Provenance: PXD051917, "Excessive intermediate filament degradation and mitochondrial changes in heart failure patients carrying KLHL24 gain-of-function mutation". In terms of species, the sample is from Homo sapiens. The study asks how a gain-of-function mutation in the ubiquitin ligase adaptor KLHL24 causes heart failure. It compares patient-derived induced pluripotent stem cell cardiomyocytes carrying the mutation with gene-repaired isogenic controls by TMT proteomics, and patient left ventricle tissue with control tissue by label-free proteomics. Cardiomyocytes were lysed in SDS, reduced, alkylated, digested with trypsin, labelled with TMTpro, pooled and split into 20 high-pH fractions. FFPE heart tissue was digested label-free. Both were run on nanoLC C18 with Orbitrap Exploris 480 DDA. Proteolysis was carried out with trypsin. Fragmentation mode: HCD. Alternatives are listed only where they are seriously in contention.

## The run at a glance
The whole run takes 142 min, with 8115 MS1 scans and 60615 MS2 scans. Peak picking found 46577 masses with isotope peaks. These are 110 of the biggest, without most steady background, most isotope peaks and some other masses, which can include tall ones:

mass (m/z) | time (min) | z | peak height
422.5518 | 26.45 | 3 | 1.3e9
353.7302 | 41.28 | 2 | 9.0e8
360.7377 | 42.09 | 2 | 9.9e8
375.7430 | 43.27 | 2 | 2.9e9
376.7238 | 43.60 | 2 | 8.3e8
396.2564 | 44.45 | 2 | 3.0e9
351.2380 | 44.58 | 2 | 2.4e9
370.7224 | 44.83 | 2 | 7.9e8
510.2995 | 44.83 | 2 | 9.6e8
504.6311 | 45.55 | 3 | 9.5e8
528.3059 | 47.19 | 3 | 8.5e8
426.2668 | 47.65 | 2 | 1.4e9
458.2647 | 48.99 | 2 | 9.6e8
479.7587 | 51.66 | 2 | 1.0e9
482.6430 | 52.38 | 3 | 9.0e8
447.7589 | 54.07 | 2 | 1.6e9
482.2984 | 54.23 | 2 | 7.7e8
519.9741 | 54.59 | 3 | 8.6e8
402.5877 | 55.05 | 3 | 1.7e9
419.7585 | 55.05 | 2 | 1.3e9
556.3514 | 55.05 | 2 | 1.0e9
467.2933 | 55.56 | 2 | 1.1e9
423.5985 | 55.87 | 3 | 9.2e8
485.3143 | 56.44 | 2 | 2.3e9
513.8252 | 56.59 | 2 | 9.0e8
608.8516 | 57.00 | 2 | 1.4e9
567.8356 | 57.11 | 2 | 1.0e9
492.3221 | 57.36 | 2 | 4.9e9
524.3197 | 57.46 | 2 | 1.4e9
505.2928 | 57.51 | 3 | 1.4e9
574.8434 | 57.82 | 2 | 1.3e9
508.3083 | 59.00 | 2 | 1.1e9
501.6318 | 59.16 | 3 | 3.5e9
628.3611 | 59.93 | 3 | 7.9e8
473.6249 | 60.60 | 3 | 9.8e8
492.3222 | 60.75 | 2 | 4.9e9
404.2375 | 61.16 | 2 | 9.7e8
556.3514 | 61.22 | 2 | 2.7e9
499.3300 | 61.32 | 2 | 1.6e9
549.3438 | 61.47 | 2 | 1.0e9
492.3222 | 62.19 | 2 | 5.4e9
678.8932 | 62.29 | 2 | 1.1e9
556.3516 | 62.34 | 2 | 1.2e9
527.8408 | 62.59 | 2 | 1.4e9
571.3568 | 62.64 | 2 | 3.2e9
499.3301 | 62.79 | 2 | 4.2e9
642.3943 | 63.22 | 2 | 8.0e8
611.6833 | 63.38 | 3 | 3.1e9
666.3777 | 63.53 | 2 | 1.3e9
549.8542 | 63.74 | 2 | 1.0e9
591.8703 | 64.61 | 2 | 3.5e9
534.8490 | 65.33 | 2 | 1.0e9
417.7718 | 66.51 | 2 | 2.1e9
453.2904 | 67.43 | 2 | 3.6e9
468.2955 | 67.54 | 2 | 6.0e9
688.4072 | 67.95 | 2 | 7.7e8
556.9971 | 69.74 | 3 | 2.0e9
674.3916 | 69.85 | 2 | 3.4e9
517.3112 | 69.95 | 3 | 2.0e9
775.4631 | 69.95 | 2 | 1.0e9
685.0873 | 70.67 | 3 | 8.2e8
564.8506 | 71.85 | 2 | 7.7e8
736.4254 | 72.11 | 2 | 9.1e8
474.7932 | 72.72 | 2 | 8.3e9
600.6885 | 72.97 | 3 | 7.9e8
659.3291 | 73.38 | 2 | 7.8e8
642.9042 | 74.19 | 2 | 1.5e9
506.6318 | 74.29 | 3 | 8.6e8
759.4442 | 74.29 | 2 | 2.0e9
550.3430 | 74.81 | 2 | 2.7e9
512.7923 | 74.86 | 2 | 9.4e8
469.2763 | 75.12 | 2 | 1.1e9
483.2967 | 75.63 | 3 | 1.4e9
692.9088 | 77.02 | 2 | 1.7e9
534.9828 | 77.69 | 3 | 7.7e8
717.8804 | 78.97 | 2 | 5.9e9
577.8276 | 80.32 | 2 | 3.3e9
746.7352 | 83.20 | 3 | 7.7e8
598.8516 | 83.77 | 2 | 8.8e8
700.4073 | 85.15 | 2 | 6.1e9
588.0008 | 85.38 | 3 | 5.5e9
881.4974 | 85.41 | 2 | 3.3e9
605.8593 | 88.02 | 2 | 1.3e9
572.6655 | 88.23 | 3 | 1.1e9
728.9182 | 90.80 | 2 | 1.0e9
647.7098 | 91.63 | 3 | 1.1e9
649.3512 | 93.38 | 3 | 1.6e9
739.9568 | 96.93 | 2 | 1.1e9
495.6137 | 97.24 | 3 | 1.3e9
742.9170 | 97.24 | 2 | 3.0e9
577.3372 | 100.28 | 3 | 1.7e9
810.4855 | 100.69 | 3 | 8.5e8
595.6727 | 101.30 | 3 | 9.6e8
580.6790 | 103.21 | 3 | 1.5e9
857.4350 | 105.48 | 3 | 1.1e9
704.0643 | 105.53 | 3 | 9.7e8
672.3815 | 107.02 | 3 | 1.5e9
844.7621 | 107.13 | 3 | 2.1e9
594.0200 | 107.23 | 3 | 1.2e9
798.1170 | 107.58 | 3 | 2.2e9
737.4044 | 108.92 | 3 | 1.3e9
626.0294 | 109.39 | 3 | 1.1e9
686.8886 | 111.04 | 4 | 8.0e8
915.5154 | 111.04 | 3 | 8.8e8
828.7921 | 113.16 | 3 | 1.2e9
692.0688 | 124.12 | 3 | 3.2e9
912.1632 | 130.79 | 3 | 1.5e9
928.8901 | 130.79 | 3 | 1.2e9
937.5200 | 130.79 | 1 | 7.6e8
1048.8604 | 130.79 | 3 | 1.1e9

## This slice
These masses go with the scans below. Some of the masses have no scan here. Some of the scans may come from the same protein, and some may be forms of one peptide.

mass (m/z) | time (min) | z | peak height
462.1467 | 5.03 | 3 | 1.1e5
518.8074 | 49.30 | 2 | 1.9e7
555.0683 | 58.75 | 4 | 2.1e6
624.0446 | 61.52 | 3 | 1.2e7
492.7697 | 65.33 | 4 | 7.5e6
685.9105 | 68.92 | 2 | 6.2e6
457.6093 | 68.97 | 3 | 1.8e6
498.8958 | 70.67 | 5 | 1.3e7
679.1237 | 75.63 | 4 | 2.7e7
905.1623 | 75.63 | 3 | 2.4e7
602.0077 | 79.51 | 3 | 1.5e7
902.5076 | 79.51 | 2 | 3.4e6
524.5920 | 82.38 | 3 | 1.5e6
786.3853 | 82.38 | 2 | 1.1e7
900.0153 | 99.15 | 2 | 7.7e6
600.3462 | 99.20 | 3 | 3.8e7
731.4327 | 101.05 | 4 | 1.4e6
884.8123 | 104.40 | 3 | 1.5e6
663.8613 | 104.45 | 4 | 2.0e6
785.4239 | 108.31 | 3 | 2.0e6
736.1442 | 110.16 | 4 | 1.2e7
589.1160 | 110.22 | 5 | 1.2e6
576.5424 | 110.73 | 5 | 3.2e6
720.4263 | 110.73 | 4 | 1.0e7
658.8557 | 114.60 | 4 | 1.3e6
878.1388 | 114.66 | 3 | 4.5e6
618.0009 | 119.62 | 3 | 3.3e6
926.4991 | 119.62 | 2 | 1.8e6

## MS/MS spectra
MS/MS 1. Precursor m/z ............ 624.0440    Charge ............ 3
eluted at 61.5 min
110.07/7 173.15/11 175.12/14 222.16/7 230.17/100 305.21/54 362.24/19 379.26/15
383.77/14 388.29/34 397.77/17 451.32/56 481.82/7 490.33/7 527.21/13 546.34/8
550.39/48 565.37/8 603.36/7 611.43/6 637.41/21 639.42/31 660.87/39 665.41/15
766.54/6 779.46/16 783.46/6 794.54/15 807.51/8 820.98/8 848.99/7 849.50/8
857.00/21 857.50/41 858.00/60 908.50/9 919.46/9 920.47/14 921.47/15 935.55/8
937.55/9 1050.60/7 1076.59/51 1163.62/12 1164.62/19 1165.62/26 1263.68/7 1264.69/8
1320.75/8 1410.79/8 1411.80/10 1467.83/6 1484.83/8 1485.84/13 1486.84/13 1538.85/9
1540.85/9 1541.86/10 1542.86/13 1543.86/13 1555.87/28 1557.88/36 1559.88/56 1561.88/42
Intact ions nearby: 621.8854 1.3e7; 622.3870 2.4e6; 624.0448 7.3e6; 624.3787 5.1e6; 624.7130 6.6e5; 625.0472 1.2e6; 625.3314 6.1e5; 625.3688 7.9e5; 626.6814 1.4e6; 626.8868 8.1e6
Explained peaks: 451.32 = y1 | 550.39 = y2 | 665.41 = y3 | 779.46 = y4 | 908.50 = y5 | 1076.59 = y7 | 362.24 = b1 | 794.54 = b2 | 397.77 = b2^2+ | 481.82 = b4^2+ | 546.34 = b5^2+ | 603.36 = b6^2+ | 1320.75 = b7 | 660.87 = b7^2+ | 766.54 = a2 | 527.21 = int(PAEND) | 305.21 = tag ion
Best match: [+304.2071]-GK[+304.2071]PAENDVK[+304.2071]
Assignment confidence: 0.99
Protein: Ubiquitin-like domain-containing CTD phosphatase 1 (UBLCP1, Q8WVY7)

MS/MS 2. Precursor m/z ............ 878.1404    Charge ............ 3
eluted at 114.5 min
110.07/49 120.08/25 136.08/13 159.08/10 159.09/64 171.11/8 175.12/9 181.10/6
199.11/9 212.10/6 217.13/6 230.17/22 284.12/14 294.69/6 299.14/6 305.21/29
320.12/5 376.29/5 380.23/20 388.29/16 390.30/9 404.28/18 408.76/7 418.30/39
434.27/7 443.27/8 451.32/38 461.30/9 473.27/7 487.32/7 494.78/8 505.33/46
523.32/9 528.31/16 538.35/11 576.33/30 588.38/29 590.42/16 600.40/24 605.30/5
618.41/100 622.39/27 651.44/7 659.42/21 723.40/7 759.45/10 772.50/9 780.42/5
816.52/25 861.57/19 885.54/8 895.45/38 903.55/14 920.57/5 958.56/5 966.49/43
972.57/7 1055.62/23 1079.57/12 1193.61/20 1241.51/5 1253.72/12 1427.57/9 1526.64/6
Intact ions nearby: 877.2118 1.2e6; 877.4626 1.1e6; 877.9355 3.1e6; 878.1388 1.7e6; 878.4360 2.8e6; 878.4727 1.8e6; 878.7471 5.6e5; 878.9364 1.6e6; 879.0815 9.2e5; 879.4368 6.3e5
Explained peaks: 451.32 = y1 | 588.38 = y2 | 294.69 = y2^2+ | 659.42 = y3 | 772.50 = y4 | 958.56 = y6 | 1055.62 = y7 | 528.31 = y7^2+ | 1253.72 = y9 | 404.28 = b1 | 461.30 = b2 | 576.33 = b3 | 723.40 = b4 | 780.42 = b5 | 895.45 = b6 | 966.49 = b7 | 1079.57 = b8 | 1193.61 = b9 | 376.29 = a1 | 171.11 = int(PT-CO) | 181.10 = int(PT-H2O) | 199.11 = int(PT) | 284.12 = int(PGE) | 320.12 = int(GDF) | 605.30 = int(PGEIAH) | 110.07 = H immonium | 120.08 = F immonium | 159.09 = W immonium | 305.21 = tag ion
Best match: [+304.2071]-VGDFGDAINWPTPGEIAHK[+304.2071]
Assignment confidence: 0.99
Protein: La-related protein 1 (LARP1, Q6PKG0)
Probably mixed in: [+304.2071]-AFVHWYVGEGMEEGEFSEAR, 3+, precursor 878.75. Ions: 175.12 = y1 | 523.32 = b2 | 622.39 = b3 | 759.45 = b4 | 1241.51 = y11 | 1427.57 = y13 | 1526.64 = y14

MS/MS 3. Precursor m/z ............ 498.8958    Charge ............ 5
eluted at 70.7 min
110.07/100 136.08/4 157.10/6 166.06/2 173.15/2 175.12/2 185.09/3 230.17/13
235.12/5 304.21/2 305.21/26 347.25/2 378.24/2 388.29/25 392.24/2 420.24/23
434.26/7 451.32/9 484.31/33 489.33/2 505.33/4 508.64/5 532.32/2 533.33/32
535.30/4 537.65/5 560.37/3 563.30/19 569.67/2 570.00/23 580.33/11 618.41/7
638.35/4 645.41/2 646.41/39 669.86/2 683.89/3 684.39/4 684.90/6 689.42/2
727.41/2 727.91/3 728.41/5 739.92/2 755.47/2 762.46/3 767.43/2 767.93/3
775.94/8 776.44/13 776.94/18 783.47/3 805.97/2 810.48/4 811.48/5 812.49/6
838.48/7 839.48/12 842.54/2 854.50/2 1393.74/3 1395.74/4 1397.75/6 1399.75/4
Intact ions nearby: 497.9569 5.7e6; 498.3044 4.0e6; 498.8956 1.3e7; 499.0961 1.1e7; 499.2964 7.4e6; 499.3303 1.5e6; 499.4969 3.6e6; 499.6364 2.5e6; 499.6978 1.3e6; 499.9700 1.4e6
Explained peaks: 451.32 = y1 | 304.21 = y2^2+ | 347.25 = y3^3+ | 762.46 = y7^2+ | 508.64 = y7^3+ | 805.97 = y8^2+ | 537.65 = y8^3+ | 854.50 = y9^2+ | 570.00 = y9^3+ | 420.24 = b1 | 533.33 = b2 | 646.41 = b3 | 783.47 = b4 | 392.24 = b4^2+ | 505.33 = a2 | 618.41 = a3 | 755.47 = a4 | 157.10 = int(PS-CO) | 185.09 = int(PS) | 235.12 = int(HP) | 110.07 = H immonium | 305.21 = tag ion
Best match: [+304.2071]-DLLHPSPEEEK[+304.2071]RK[+304.2071]
Assignment confidence: 0.99
Protein: Small ribosomal subunit protein eS27 (RPS27, P42677)

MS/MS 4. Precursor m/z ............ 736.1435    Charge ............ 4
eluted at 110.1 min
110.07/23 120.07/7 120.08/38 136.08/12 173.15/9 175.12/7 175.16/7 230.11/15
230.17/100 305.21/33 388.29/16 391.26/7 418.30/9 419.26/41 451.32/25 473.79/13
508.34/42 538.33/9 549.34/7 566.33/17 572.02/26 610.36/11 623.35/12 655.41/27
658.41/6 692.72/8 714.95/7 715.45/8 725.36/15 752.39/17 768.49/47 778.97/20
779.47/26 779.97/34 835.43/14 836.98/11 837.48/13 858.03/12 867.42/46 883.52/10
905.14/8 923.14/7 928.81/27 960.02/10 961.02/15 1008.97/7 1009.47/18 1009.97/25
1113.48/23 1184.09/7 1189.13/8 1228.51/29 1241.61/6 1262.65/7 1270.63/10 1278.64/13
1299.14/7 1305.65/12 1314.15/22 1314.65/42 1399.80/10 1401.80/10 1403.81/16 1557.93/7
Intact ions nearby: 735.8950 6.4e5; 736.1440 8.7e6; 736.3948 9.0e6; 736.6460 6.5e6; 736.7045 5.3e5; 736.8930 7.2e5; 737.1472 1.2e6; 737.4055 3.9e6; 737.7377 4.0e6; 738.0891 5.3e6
Explained peaks: 451.32 = y1 | 508.34 = y2 | 655.41 = y3 | 768.49 = y4 | 883.52 = y5 | 658.41 = y6^2+ | 714.95 = y7^2+ | 572.02 = y9^3+ | 610.36 = y10^3+ | 419.26 = b1 | 566.33 = b2 | 623.35 = b3 | 752.39 = b4 | 867.42 = b5 | 1113.48 = b7 | 1228.51 = b8 | 725.36 = b13^3+ | 391.26 = a1 | 538.33 = a2 | 120.08 = F immonium | 305.21 = tag ion | 715.45 = y7^2+ isotope
Best match: [+304.2071]-NFGEDMDDERLK[+304.2071]DLFGK[+304.2071]
Assignment confidence: 0.99
Protein: Polyadenylate-binding protein 1 (PABPC1, P11940) (or a close relative)

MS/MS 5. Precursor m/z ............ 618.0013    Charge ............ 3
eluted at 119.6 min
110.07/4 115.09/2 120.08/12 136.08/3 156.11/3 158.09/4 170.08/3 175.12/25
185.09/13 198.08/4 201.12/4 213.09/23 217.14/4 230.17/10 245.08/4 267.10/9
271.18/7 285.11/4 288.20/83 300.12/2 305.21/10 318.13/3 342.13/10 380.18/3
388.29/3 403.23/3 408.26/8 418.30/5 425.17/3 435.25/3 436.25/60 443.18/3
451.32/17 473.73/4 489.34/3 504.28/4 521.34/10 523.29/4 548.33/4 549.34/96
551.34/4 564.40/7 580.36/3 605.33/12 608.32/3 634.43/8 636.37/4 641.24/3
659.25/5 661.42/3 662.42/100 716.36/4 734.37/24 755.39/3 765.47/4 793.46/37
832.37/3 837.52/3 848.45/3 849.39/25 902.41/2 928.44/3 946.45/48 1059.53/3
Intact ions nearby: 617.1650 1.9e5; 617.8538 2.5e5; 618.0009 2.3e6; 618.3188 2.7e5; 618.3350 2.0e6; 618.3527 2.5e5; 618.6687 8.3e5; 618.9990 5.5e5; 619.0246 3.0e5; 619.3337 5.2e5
Explained peaks: 175.12 = y1 | 288.20 = y2 | 403.23 = y3 | 504.28 = y4 | 605.33 = y5 | 734.37 = y6 | 849.39 = y7 | 946.45 = y8 | 473.73 = y8^2+ | 1059.53 = y9 | 436.25 = b1 | 549.34 = b2 | 662.42 = b3 | 793.46 = b4 | 158.09 = y1-NH3 | 271.18 = y2-NH3 | 716.36 = y6-H2O | 832.37 = y7-NH3 | 928.44 = y8-H2O | 408.26 = a1 | 521.34 = a2 | 634.43 = a3 | 765.47 = a4 | 185.09 = int(PD-CO) | 213.09 = int(PD) | 245.08 = int(DE) | 300.12 = int(TTD-H2O) | 318.13 = int(TTD) | 342.13 = int(PDE) | 443.18 = int(PDET) | 659.25 = int(PDETTD) | 305.21 = tag ion
Best match: [+304.2071]-MIIMLPDETTDLR
Assignment confidence: 0.99
Protein: Serpin B6 (SERPINB6, P35237)

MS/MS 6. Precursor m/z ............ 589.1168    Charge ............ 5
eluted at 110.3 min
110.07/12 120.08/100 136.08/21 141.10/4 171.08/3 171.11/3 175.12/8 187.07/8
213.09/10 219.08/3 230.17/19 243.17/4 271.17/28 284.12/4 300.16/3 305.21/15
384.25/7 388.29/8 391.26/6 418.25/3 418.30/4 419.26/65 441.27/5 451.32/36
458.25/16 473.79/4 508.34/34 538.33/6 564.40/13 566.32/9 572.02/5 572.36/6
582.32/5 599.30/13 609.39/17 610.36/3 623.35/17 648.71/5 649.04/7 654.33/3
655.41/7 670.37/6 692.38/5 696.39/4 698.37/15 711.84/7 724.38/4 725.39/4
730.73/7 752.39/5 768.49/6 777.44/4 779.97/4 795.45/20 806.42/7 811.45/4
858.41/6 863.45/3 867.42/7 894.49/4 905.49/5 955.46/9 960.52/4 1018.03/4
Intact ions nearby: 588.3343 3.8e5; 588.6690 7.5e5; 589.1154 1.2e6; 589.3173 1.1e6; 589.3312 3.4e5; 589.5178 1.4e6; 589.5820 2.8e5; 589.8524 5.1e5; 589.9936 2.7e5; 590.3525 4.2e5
The same neutral mass as scan 4, at another charge and at about the same time. Shared peaks include that scan's b4, b5, y1, y2, y3, y4, y9^3+ and y10^3+.
Explained peaks: 451.32 = y1 | 508.34 = y2 | 655.41 = y3 | 768.49 = y4 | 572.02 = y9^3+ | 610.36 = y10^3+ | 648.71 = y11^3+ | 692.38 = y12^3+ | 730.73 = y13^3+ | 419.26 = b1 | 566.32 = b2 | 623.35 = b3 | 752.39 = b4 | 867.42 = b5 | 391.26 = a1 | 538.33 = a2 | 187.07 = int(GE) | 120.08 = F immonium | 305.21 = tag ion | 572.36 = y9^3+ isotope | 649.04 = y11^3+ isotope
Best match: [+304.2071]-NFGEDMDDERLK[+304.2071]DLFGK[+304.2071]
Assignment confidence: 0.99
Protein: Polyadenylate-binding protein 1 (PABPC1, P11940) (or a close relative)

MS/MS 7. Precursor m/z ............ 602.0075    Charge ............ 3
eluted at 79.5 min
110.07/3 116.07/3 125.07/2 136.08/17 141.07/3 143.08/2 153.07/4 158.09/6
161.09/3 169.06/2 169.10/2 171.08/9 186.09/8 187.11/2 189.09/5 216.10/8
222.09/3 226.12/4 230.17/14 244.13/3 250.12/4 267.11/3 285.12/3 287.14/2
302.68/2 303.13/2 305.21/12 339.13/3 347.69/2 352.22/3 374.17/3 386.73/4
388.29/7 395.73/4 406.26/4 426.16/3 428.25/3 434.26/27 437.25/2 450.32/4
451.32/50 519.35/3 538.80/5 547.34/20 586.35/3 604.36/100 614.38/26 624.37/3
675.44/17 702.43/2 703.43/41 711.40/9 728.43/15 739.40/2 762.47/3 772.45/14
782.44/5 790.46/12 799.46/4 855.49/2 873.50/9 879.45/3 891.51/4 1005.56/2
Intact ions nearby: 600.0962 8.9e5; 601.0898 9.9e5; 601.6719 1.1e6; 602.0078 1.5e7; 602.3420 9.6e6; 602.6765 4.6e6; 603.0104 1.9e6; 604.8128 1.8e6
Explained peaks: 451.32 = y1 | 614.38 = y2 | 728.43 = y3 | 799.46 = y4 | 434.26 = b1 | 547.34 = b2 | 604.36 = b3 | 703.43 = b4 | 790.46 = b5 | 891.51 = b6 | 1005.56 = b7 | 711.40 = y3-NH3 | 782.44 = y4-NH3 | 586.35 = b3-H2O | 772.45 = b5-H2O | 873.50 = b6-H2O | 406.26 = a1 | 519.35 = a2 | 675.44 = a4 | 762.47 = a5 | 158.09 = int(NA-CO) | 161.09 = int(ST-CO) | 169.10 = int(VS-H2O) | 171.08 = int(ST-H2O) | 186.09 = int(NA) | 187.11 = int(VS) | 189.09 = int(ST) | 216.10 = int(TN) | 226.12 = int(GVS-H2O) | 244.13 = int(GVS) | 285.12 = int(STN-H2O) | 287.14 = int(TNA) | 303.13 = int(STN) | 374.17 = int(STNA) | 136.08 = Y immonium | 305.21 = tag ion
Best match: [+304.2071]-ELGVSTNANYK[+304.2071]
Assignment confidence: 0.99
Protein: Ubiquitin-like domain-containing CTD phosphatase 1 (UBLCP1, Q8WVY7)

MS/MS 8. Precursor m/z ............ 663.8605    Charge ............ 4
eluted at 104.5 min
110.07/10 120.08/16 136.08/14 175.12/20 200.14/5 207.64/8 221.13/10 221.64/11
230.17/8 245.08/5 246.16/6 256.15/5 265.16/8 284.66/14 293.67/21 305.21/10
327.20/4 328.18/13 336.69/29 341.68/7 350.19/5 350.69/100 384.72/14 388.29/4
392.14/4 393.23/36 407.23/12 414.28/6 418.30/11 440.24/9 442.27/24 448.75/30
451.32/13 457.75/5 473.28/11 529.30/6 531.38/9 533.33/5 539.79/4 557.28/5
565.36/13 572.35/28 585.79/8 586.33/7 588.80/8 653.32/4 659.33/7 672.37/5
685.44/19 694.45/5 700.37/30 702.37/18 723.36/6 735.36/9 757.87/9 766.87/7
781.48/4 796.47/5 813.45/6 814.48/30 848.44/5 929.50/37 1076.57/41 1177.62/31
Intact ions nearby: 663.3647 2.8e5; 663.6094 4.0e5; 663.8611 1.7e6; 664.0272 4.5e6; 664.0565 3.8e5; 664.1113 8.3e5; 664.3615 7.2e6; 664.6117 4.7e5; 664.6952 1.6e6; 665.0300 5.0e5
Explained peaks: 451.32 = y1 | 565.36 = y2 | 735.36 = b6 | 848.44 = b7 | 557.28 = b9^2+ | 585.79 = b10^2+ | 659.33 = b11^2+ | 723.36 = b12^2+ | 766.87 = b13^2+ | 757.87 = b13-H2O^2+ | 110.07 = H immonium | 120.08 = F immonium | 305.21 = tag ion
Best match: [+304.2071]-SGGGGDIHQGFQSLLTEVNK[+304.2071]
Assignment confidence: 0.90
Protein: Serpin B6 (SERPINB6, P35237)

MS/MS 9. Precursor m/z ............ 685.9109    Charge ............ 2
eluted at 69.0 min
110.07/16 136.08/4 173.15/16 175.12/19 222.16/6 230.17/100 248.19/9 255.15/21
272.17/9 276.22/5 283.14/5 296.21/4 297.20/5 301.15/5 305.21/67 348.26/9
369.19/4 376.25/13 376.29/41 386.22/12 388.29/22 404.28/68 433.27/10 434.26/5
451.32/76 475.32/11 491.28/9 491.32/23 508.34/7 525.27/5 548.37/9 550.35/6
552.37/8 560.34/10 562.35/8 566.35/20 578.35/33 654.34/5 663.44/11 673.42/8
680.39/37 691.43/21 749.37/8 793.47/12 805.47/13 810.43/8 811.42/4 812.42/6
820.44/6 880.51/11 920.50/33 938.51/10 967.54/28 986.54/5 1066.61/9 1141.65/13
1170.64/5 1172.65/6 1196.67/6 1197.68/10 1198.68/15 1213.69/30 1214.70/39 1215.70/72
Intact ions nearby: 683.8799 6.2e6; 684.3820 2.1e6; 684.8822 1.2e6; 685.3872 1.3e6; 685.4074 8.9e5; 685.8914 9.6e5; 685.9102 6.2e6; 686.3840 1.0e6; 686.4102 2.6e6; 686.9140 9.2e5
Explained peaks: 451.32 = y1 | 566.35 = y2 | 680.39 = y3 | 793.47 = y4 | 880.51 = y5 | 967.54 = y6 | 404.28 = b1 | 491.32 = b2 | 578.35 = b3 | 691.43 = b4 | 805.47 = b5 | 920.50 = b6 | 560.34 = b3-H2O | 673.42 = b4-H2O | 376.29 = a1 | 550.35 = a3 | 663.44 = a4 | 305.21 = tag ion
Best match: [+304.2071]-VSSINDK[+304.2071]
Assignment confidence: 0.99
Protein: Unconventional myosin-Ic (MYO1C, O00159)

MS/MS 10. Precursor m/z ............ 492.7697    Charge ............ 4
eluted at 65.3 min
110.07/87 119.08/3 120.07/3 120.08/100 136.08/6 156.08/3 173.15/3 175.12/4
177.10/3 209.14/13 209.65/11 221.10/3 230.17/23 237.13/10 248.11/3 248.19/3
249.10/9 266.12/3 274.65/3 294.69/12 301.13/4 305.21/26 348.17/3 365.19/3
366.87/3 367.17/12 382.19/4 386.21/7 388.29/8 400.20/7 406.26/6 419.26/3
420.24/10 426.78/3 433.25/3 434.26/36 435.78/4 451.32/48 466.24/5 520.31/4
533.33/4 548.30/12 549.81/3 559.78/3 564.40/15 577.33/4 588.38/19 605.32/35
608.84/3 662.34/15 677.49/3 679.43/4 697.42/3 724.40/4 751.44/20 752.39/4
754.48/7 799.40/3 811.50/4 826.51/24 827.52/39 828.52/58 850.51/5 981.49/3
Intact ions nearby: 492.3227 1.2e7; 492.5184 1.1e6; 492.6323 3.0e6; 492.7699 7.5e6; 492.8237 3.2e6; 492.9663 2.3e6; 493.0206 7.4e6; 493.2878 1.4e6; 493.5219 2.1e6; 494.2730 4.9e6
Explained peaks: 451.32 = y1 | 588.38 = y2 | 294.69 = y2^2+ | 751.44 = y3 | 850.51 = y4 | 608.84 = y7^2+ | 434.26 = b1 | 548.30 = b2 | 605.32 = b3 | 752.39 = b4 | 981.49 = b6 | 559.78 = b7^2+ | 549.81 = y6-NH3^2+ | 406.26 = a1 | 520.31 = a2 | 577.33 = a3 | 724.40 = a4 | 209.14 = int(HV-CO) | 237.13 = int(HV) | 266.12 = int(QH) | 301.13 = int(YH) | 365.19 = int(QHV) | 367.17 = int(TQH) | 466.24 = int(TQHV) | 110.07 = H immonium | 120.08 = F immonium | 136.08 = Y immonium | 305.21 = tag ion
Best match: [+304.2071]-ENGFTQHVYHK[+304.2071]
Assignment confidence: 0.99
Protein: La-related protein 1 (LARP1, Q6PKG0)

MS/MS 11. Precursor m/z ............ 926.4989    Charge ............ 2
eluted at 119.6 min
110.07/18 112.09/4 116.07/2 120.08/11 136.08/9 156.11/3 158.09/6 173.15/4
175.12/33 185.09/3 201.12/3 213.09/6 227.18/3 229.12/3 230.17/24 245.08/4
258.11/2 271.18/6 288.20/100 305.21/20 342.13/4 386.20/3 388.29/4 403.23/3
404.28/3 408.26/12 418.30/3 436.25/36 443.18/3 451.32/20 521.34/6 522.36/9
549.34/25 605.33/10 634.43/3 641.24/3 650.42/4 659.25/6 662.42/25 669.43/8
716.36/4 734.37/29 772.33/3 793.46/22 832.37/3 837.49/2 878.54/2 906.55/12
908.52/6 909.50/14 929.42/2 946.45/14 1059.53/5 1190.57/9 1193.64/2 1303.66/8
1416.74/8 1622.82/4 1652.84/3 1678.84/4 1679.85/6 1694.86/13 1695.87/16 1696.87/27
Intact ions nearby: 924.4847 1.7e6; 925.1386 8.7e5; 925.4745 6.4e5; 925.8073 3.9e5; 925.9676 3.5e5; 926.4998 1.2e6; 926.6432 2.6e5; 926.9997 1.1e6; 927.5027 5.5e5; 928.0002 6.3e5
The same neutral mass as scan 5, in a different charge state and at about the same time. Recurring here: scan 5's b4, y1, y2, y3, y5, y6, y8 and y9.
Explained peaks: 175.12 = y1 | 288.20 = y2 | 403.23 = y3 | 605.33 = y5 | 734.37 = y6 | 946.45 = y8 | 1059.53 = y9 | 1190.57 = y10 | 1303.66 = y11 | 1416.74 = y12 | 436.25 = b1 | 549.34 = b2 | 662.42 = b3 | 793.46 = b4 | 906.55 = b5 | 158.09 = y1-NH3 | 271.18 = y2-NH3 | 386.20 = y3-NH3 | 716.36 = y6-H2O | 832.37 = y7-NH3 | 929.42 = y8-NH3 | 408.26 = a1 | 521.34 = a2 | 634.43 = a3 | 185.09 = int(PD-CO) | 201.12 = int(DL-CO) | 213.09 = int(PD) | 227.18 = int(II) | 229.12 = int(DL) | 245.08 = int(DE) | 342.13 = int(PDE) | 443.18 = int(PDET) | 659.25 = int(PDETTD) | 112.09 = R-NH3 immonium | 305.21 = tag ion
Best match: [+304.2071]-MIIMLPDETTDLR
Assignment confidence: 0.99
Protein: Serpin B6 (SERPINB6, P35237)

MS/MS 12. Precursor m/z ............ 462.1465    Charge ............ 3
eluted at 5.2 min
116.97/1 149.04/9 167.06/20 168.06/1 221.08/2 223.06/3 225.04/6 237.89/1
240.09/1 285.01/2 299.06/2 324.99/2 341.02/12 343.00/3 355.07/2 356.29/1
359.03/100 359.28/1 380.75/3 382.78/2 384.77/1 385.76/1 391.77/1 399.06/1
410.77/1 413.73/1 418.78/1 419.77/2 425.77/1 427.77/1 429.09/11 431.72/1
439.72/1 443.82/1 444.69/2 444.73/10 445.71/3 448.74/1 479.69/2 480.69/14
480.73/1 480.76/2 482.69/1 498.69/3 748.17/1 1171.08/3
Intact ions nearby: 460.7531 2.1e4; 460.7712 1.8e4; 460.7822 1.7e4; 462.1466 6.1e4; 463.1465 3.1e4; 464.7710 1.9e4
Explained peaks: none made
Best match: unassigned

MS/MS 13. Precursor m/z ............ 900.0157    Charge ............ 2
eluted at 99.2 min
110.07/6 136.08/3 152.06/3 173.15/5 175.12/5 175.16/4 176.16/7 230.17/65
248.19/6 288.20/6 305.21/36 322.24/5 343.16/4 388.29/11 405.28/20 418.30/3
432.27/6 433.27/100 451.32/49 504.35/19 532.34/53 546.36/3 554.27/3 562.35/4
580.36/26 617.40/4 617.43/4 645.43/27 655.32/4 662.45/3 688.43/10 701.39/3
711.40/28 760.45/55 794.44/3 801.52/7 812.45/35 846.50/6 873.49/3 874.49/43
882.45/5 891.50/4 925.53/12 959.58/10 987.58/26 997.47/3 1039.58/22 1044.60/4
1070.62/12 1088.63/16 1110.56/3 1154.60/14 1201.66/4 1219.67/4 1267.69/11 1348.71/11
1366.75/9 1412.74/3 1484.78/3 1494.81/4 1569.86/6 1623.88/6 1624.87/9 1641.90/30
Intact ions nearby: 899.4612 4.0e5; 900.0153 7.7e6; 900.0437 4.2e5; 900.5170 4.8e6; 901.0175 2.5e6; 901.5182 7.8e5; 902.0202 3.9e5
Explained peaks: 451.32 = y1 | 580.36 = y2 | 711.40 = y3 | 812.45 = y4 | 925.53 = y5 | 1039.58 = y6 | 1154.60 = y7 | 1267.69 = y8 | 1366.75 = y9 | 433.27 = b1 | 532.34 = b2 | 645.43 = b3 | 760.45 = b4 | 874.49 = b5 | 987.58 = b6 | 1088.63 = b7 | 1219.67 = b8 | 1348.71 = b9 | 562.35 = y2-H2O | 794.44 = y4-H2O | 1070.62 = b7-H2O | 1201.66 = b8-H2O | 405.28 = a1 | 504.35 = a2 | 617.43 = a3 | 846.50 = a5 | 959.58 = a6 | 891.50 = precursor-NH3^2+ | 343.16 = int(LDN) | 305.21 = tag ion
Best match: [+304.2071]-QVLDNLTMEK[+304.2071]
Assignment confidence: 0.99
Protein: Keratin, type I cytoskeletal 9 (KRT9, P35527) (or a close relative)

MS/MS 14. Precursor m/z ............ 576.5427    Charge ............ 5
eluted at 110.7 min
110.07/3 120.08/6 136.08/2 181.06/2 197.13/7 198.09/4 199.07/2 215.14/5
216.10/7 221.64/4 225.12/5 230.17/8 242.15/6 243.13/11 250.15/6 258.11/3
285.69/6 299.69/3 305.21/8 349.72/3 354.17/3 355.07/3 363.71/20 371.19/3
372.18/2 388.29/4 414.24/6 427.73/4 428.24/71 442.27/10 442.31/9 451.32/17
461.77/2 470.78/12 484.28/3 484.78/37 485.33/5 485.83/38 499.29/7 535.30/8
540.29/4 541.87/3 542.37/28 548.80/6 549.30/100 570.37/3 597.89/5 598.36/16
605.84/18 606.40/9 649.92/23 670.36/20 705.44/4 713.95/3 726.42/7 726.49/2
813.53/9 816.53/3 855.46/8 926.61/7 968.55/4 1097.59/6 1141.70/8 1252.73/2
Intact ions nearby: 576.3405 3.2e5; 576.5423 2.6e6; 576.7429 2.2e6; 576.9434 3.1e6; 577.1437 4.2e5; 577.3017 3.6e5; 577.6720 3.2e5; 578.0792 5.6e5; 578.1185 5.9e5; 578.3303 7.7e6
Explained peaks: 451.32 = y1 | 442.31 = y2^2+ | 485.83 = y3^2+ | 542.37 = y4^2+ | 606.40 = y5^2+ | 649.92 = y6^2+ | 713.95 = y7^2+ | 442.27 = b1 | 221.64 = b1^2+ | 499.29 = b2 | 250.15 = b2^2+ | 598.36 = b3 | 299.69 = b3^2+ | 726.42 = b4 | 363.71 = b4^2+ | 855.46 = b5 | 428.24 = b5^2+ | 968.55 = b6 | 484.78 = b6^2+ | 1097.59 = b7 | 549.30 = b7^2+ | 605.84 = b8^2+ | 670.36 = b9^2+ | 597.89 = y5-NH3^2+ | 705.44 = y7-NH3^2+ | 540.29 = b7-H2O^2+ | 570.37 = a3 | 198.09 = int(QS-H2O) | 215.14 = int(EL-CO) | 216.10 = int(QS) | 225.12 = int(EL-H2O) | 242.15 = int(LQ) | 243.13 = int(EL) | 258.11 = int(QE) | 354.17 = int(ELE-H2O) | 371.19 = int(QEL) | 372.18 = int(ELE) | 484.28 = int(IELQ) | 110.07 = H immonium | 305.21 = tag ion
Best match: [+304.2071]-HGVQELEIELQSQLSK[+304.2071]K[+304.2071]
Assignment confidence: 0.99
Protein: Keratin, type I cytoskeletal 9 (KRT9, P35527) (or a close relative)

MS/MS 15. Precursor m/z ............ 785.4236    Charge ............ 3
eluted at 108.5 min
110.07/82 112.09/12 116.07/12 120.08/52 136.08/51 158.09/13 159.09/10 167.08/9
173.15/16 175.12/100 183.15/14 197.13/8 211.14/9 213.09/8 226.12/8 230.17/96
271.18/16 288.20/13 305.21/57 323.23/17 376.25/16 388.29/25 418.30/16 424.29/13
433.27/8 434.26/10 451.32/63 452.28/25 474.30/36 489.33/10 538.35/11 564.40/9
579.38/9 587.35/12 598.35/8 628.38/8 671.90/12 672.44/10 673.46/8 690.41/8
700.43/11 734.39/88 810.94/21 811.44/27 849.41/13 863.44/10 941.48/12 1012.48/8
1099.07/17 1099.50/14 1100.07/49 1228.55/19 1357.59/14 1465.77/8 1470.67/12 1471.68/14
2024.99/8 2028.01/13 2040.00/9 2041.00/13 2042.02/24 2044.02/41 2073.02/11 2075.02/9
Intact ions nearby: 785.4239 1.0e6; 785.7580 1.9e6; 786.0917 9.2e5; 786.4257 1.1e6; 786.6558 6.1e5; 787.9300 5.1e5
Explained peaks: 175.12 = y1 | 288.20 = y2 | 474.30 = y4 | 734.39 = y6 | 849.41 = y7 | 1012.48 = y8 | 1099.50 = y9 | 1228.55 = y10 | 1357.59 = y11 | 1470.67 = y12 | 452.28 = b1 | 628.38 = b5^2+ | 671.90 = b6^2+ | 810.94 = b8^2+ | 158.09 = y1-NH3 | 271.18 = y2-NH3 | 424.29 = a1 | 112.09 = R-NH3 immonium | 120.08 = F immonium | 136.08 = Y immonium | 305.21 = tag ion | 811.44 = b8^2+ isotope | 1471.68 = y12 isotope
Best match: [+304.2071]-FK[+304.2071]LEESYDMESVLR
Assignment confidence: 0.99
Protein: Serpin B6 (SERPINB6, P35237)

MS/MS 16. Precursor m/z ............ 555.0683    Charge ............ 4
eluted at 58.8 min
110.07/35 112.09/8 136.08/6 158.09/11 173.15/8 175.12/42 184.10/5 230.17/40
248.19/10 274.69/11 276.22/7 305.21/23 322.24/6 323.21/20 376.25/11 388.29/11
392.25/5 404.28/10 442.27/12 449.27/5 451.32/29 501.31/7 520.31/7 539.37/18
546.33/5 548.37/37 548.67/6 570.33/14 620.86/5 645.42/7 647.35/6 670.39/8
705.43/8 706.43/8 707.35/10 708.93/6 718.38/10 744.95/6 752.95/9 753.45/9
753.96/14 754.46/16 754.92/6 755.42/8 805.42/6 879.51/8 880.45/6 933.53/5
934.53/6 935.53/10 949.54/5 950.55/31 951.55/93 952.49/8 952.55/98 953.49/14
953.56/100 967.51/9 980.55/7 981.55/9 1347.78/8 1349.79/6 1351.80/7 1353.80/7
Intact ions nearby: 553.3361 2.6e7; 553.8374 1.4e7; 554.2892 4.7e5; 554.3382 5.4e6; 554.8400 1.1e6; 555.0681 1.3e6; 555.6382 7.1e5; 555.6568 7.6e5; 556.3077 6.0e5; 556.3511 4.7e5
Explained peaks: 451.32 = y1 | 539.37 = y4^2+ | 705.43 = y8^2+ | 376.25 = b1 | 707.35 = b4 | 305.21 = tag ion
Best match: [+304.2071]-ASEDTTSGSPPK[+304.2071]K[+304.2071]
Assignment confidence: 0.70
Next best: [+304.2071]-ASEDTTSGSPK[+304.2071]PK[+304.2071], probability 0.20
Protein: Apoptosis inhibitor 5 (API5, Q9BZZ5), if the peptide is right

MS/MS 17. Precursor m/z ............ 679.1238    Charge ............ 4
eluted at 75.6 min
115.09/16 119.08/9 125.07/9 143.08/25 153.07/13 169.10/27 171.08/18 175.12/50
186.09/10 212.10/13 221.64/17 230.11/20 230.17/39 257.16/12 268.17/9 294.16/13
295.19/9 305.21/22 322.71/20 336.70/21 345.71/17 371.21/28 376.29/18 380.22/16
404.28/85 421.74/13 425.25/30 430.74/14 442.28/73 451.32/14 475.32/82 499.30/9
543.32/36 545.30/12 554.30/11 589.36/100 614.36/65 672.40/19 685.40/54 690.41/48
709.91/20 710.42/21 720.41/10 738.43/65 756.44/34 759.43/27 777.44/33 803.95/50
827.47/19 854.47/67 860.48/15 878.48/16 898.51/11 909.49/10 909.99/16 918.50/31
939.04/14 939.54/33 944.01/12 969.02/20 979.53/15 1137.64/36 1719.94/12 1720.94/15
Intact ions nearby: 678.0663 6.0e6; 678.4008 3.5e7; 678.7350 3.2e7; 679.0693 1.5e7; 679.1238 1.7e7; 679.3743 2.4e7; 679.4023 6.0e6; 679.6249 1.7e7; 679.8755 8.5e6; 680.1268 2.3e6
Explained peaks: 175.12 = y1 | 442.28 = y4 | 221.64 = y4^2+ | 543.32 = y5 | 614.36 = y6 | 685.40 = y7 | 756.44 = y8 | 827.47 = y9 | 898.51 = y10 | 1137.64 = y13 | 709.91 = y15^2+ | 738.43 = y16^2+ | 803.95 = y17^2+ | 854.47 = y18^2+ | 918.50 = y19^2+ | 969.02 = y20^2+ | 404.28 = b1 | 475.32 = b2 | 589.36 = b3 | 690.41 = b4 | 777.44 = b5 | 878.48 = b6 | 944.01 = b16^2+ | 979.53 = b17^2+ | 257.16 = y2-NH3 | 425.25 = y4-NH3 | 909.49 = y19-H2O^2+ | 909.99 = y19-NH3^2+ | 672.40 = b4-H2O | 759.43 = b5-H2O | 860.48 = b6-H2O | 376.29 = a1 | 115.09 = int(AA-CO) | 143.08 = int(AA) | 169.10 = int(PA) | 186.09 = int(AN) | 212.10 = int(TQ-H2O) | 230.11 = int(TQ) | 268.17 = int(PAV) | 305.21 = tag ion | 710.42 = y15^2+ isotope
Best match: [+304.2071]-VANTSTQTMGPR[+28.0313]PAAAAAAATPAVR
Assignment confidence: 0.85
Protein: Polyadenylate-binding protein 1 (PABPC1, P11940)

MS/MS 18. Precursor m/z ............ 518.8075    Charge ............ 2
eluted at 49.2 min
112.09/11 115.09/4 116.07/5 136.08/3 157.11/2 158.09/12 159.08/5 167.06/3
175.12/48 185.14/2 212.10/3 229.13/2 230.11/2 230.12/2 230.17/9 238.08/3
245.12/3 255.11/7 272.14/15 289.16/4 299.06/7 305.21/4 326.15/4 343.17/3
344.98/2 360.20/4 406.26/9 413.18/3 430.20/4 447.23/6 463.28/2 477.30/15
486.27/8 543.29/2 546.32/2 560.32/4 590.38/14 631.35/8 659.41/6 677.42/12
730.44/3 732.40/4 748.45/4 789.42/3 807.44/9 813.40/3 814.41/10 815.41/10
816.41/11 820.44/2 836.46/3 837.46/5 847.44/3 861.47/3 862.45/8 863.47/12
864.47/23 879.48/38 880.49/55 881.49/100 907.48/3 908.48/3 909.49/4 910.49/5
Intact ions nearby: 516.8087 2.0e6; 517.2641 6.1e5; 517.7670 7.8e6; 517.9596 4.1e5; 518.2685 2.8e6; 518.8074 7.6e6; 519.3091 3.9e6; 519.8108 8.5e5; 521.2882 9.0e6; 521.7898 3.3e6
Explained peaks: 175.12 = y1 | 289.16 = y2 | 360.20 = y3 | 447.23 = y4 | 560.32 = y5 | 631.35 = y6 | 406.26 = b1 | 477.30 = b2 | 590.38 = b3 | 677.42 = b4 | 748.45 = b5 | 157.11 = y1-H2O | 158.09 = y1-NH3 | 272.14 = y2-NH3 | 343.17 = y3-NH3 | 430.20 = y4-NH3 | 543.29 = y5-NH3 | 659.41 = b4-H2O | 730.44 = b5-H2O | 112.09 = R-NH3 immonium | 305.21 = tag ion
Best match: [+304.2071]-TALSANR
Assignment confidence: 0.99
Protein: Unconventional myosin-Ic (MYO1C, O00159)

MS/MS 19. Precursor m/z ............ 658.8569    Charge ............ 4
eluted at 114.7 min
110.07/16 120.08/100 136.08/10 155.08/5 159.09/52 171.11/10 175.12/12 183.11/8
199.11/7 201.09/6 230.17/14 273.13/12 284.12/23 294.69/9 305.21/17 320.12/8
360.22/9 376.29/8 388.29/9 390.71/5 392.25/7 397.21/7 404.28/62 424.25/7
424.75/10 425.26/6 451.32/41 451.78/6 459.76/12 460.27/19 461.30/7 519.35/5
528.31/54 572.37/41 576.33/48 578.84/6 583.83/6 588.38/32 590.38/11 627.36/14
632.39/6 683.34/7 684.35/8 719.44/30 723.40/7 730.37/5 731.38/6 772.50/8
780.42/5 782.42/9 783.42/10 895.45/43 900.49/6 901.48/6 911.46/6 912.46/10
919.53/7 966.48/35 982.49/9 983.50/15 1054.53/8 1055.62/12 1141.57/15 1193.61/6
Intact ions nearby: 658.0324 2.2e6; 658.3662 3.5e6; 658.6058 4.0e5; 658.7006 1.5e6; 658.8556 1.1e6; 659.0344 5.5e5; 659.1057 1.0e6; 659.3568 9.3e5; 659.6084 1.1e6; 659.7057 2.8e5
The same neutral mass as scan 2, at another charge and at about the same time. Shared peaks include that scan's b7, b9, y1, y2, y2^2+, y4, y7 and y7^2+.
Explained peaks: 451.32 = y1 | 588.38 = y2 | 294.69 = y2^2+ | 772.50 = y4 | 1055.62 = y7 | 528.31 = y7^2+ | 578.84 = y8^2+ | 627.36 = y9^2+ | 404.28 = b1 | 461.30 = b2 | 576.33 = b3 | 723.40 = b4 | 780.42 = b5 | 895.45 = b6 | 966.48 = b7 | 1193.61 = b9 | 376.29 = a1 | 155.08 = int(PG) | 171.11 = int(PT-CO) | 199.11 = int(PT) | 284.12 = int(PGE) | 320.12 = int(GDF) | 397.21 = int(PGEI) | 110.07 = H immonium | 120.08 = F immonium | 159.09 = W immonium | 305.21 = tag ion
Best match: [+304.2071]-VGDFGDAINWPTPGEIAHK[+304.2071]
Assignment confidence: 0.99
Protein: La-related protein 1 (LARP1, Q6PKG0)
Probably mixed in: [+304.2071]-VPAFLSAAEVEEHLR, 3+, precursor 658.03. Ions: 175.12 = y1 | 425.26 = y3 | 572.37 = b3 | 683.34 = y5 | 719.44 = b4 | 782.42 = y6 | 911.46 = y7 | 982.49 = y8

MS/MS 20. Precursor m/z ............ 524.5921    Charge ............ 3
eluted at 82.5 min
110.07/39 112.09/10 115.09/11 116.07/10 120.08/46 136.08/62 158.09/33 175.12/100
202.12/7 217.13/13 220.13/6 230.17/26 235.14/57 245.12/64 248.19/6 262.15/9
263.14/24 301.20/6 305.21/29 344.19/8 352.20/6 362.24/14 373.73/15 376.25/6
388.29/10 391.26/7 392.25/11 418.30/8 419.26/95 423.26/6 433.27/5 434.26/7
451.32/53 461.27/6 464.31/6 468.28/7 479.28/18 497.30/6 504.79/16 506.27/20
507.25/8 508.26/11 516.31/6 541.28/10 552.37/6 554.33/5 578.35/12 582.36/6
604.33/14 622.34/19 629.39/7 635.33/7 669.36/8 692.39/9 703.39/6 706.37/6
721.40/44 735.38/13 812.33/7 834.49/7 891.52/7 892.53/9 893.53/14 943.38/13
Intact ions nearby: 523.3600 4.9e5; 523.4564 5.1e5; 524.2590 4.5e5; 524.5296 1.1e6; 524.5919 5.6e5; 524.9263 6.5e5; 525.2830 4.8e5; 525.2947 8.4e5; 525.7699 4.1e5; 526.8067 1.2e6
Explained peaks: 175.12 = y1 | 812.33 = y6 | 943.38 = y7 | 419.26 = b1 | 516.31 = b2 | 629.39 = b3 | 158.09 = y1-NH3 | 391.26 = a1 | 112.09 = R-NH3 immonium | 120.08 = F immonium | 305.21 = tag ion
Best match: [+304.2071]-NPIMSQC[+57.0215]FDR
Assignment confidence: 0.95
Protein: Unconventional myosin-Ic (MYO1C, O00159)

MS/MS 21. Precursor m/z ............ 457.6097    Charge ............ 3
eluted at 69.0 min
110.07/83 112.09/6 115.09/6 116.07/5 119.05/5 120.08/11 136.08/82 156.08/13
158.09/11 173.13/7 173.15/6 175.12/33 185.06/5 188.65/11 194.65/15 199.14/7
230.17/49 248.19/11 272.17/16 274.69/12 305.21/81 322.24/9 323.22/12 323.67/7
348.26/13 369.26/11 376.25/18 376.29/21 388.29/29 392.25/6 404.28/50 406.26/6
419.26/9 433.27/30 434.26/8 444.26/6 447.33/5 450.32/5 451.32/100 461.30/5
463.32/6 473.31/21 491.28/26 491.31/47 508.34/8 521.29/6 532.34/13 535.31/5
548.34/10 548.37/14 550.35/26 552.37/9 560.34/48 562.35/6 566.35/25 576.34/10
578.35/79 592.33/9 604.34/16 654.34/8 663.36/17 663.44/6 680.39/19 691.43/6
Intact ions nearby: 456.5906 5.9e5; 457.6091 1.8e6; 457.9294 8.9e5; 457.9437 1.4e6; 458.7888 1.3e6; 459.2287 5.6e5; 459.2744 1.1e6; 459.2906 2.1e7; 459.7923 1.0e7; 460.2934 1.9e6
The same neutral mass as scan 9, in a different charge state and at about the same time. Shared peaks include scan 9's b1, b2, b3, b4, y1, y2 and y3.
Explained peaks: 451.32 = y1 | 566.35 = y2 | 680.39 = y3 | 404.28 = b1 | 491.31 = b2 | 578.35 = b3 | 691.43 = b4 | 548.34 = y2-H2O | 663.36 = y3-NH3 | 473.31 = b2-H2O | 560.34 = b3-H2O | 376.29 = a1 | 463.32 = a2 | 550.35 = a3 | 663.44 = a4 | 305.21 = tag ion
Best match: [+304.2071]-VSSINDK[+304.2071]
Assignment confidence: 0.99
Protein: Unconventional myosin-Ic (MYO1C, O00159)

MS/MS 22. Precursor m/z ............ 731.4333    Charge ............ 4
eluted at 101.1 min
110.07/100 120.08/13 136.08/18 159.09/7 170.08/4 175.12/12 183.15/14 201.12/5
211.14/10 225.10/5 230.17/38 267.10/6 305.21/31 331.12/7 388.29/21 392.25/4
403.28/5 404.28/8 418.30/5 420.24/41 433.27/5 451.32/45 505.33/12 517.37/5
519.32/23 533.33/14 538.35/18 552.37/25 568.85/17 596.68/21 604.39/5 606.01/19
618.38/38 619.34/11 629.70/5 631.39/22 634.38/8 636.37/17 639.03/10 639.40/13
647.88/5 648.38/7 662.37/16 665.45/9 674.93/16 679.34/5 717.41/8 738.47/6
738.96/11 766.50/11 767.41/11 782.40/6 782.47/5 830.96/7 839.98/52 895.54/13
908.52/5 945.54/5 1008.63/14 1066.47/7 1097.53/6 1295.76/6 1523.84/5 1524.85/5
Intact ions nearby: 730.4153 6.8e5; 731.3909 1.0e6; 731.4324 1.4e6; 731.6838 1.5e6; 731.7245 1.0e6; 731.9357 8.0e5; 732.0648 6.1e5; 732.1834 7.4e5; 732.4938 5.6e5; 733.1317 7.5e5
Explained peaks: 451.32 = y1 | 552.37 = y2 | 665.45 = y3 | 766.50 = y4 | 895.54 = y5 | 1008.63 = y6 | 433.27 = b1 | 519.32 = b4^2+ | 568.85 = b5^2+ | 618.38 = b6^2+ | 674.93 = b7^2+ | 738.96 = b8^2+ | 782.47 = b9^2+ | 839.98 = b10^2+ | 908.52 = b11^2+ | 606.01 = b11^3+ | 639.03 = b12^3+ | 331.12 = int(QSD) | 110.07 = H immonium | 305.21 = tag ion
Best match: [+304.2071]-QK[+304.2071]GDVVLQSDHVIETLTK[+304.2071]
Assignment confidence: 0.99
Protein: Unconventional myosin-Ic (MYO1C, O00159)
Probably mixed in: [+304.2071]-SIMMSQDLENVTSK[+304.2071], 3+, precursor 731.06. Ions: 505.33 = b2 | 538.35 = y2 | 636.37 = b3 | 639.40 = y3 | 738.47 = y4 | 767.41 = b4 | 1097.53 = b7

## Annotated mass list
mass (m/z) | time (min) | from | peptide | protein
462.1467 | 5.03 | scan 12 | not assigned | -
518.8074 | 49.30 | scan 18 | [+304.2071]-TALSANR | MYO1C
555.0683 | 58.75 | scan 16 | [+304.2071]-ASEDTTSGSPPK[+304.2071]K[+304.2071] (uncertain) | API5, if the peptide is right
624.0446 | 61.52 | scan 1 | [+304.2071]-GK[+304.2071]PAENDVK[+304.2071] | UBLCP1
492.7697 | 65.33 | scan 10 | [+304.2071]-ENGFTQHVYHK[+304.2071] | LARP1
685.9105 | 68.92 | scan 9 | [+304.2071]-VSSINDK[+304.2071] | MYO1C
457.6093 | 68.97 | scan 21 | [+304.2071]-VSSINDK[+304.2071] | MYO1C
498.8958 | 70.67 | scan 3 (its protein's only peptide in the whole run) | [+304.2071]-DLLHPSPEEEK[+304.2071]RK[+304.2071] | RPS27 (rests on one peptide)
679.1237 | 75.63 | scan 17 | [+304.2071]-VANTSTQTMGPR[+28.0313]PAAAAAAATPAVR | PABPC1
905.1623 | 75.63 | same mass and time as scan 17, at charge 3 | [+304.2071]-VANTSTQTMGPR[+28.0313]PAAAAAAATPAVR | PABPC1
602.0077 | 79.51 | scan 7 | [+304.2071]-ELGVSTNANYK[+304.2071] | UBLCP1
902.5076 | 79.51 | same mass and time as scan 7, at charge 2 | [+304.2071]-ELGVSTNANYK[+304.2071] | UBLCP1
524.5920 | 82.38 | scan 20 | [+304.2071]-NPIMSQC[+57.0215]FDR | MYO1C
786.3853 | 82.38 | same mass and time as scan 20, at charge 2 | [+304.2071]-NPIMSQC[+57.0215]FDR | MYO1C
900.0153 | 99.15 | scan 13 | [+304.2071]-QVLDNLTMEK[+304.2071] | KRT9 (or a close relative)
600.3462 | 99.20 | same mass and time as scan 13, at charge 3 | [+304.2071]-QVLDNLTMEK[+304.2071] | KRT9 (or a close relative)
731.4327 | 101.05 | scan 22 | [+304.2071]-QK[+304.2071]GDVVLQSDHVIETLTK[+304.2071] | MYO1C
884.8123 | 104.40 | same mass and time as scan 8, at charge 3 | [+304.2071]-SGGGGDIHQGFQSLLTEVNK[+304.2071] | SERPINB6
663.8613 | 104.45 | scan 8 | [+304.2071]-SGGGGDIHQGFQSLLTEVNK[+304.2071] | SERPINB6
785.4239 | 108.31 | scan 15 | [+304.2071]-FK[+304.2071]LEESYDMESVLR | SERPINB6
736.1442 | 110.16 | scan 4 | [+304.2071]-NFGEDMDDERLK[+304.2071]DLFGK[+304.2071] | PABPC1 (or a close relative)
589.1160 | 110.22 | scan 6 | [+304.2071]-NFGEDMDDERLK[+304.2071]DLFGK[+304.2071] | PABPC1 (or a close relative)
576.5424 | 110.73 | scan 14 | [+304.2071]-HGVQELEIELQSQLSK[+304.2071]K[+304.2071] | KRT9 (or a close relative)
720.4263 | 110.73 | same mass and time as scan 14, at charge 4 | [+304.2071]-HGVQELEIELQSQLSK[+304.2071]K[+304.2071] | KRT9 (or a close relative)
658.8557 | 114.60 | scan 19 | [+304.2071]-VGDFGDAINWPTPGEIAHK[+304.2071] | LARP1
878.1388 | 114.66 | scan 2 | [+304.2071]-VGDFGDAINWPTPGEIAHK[+304.2071] | LARP1
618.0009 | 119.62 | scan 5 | [+304.2071]-MIIMLPDETTDLR | SERPINB6
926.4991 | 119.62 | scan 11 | [+304.2071]-MIIMLPDETTDLR | SERPINB6

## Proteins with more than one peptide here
- Scans 1 and 7: 2 peptides of Ubiquitin-like domain-containing CTD phosphatase 1 (UBLCP1, Q8WVY7). These scans cover residues 52-60 and 196-206 of its 318 residues.
- Scans 2, 10 and 19: 2 peptides of La-related protein 1 (LARP1, Q6PKG0). These scans cover residues 167-185 and 882-892 of its 1096 residues.
- Scans 4, 6 and 17: 2 peptides of Polyadenylate-binding protein 1 (PABPC1, P11940). These scans cover residues 197-213 and 482-506 of its 636 residues. 1 of the peptides could also come from a close relative.
- Scans 5, 8, 11 and 15: 3 peptides of Serpin B6 (SERPINB6, P35237). These scans cover residues 62-81, 230-242 and 274-287 of its 376 residues.
- Scans 9, 18, 20, 21 and 22: 4 peptides of Unconventional myosin-Ic (MYO1C, O00159). These scans cover residues 275-281, 579-588 and 988-1012 of its 1063 residues.
- Scans 13 and 14: 2 peptides of Keratin, type I cytoskeletal 9 (KRT9, P35527). These scans cover residues 262-271 and 375-391 of its 623 residues.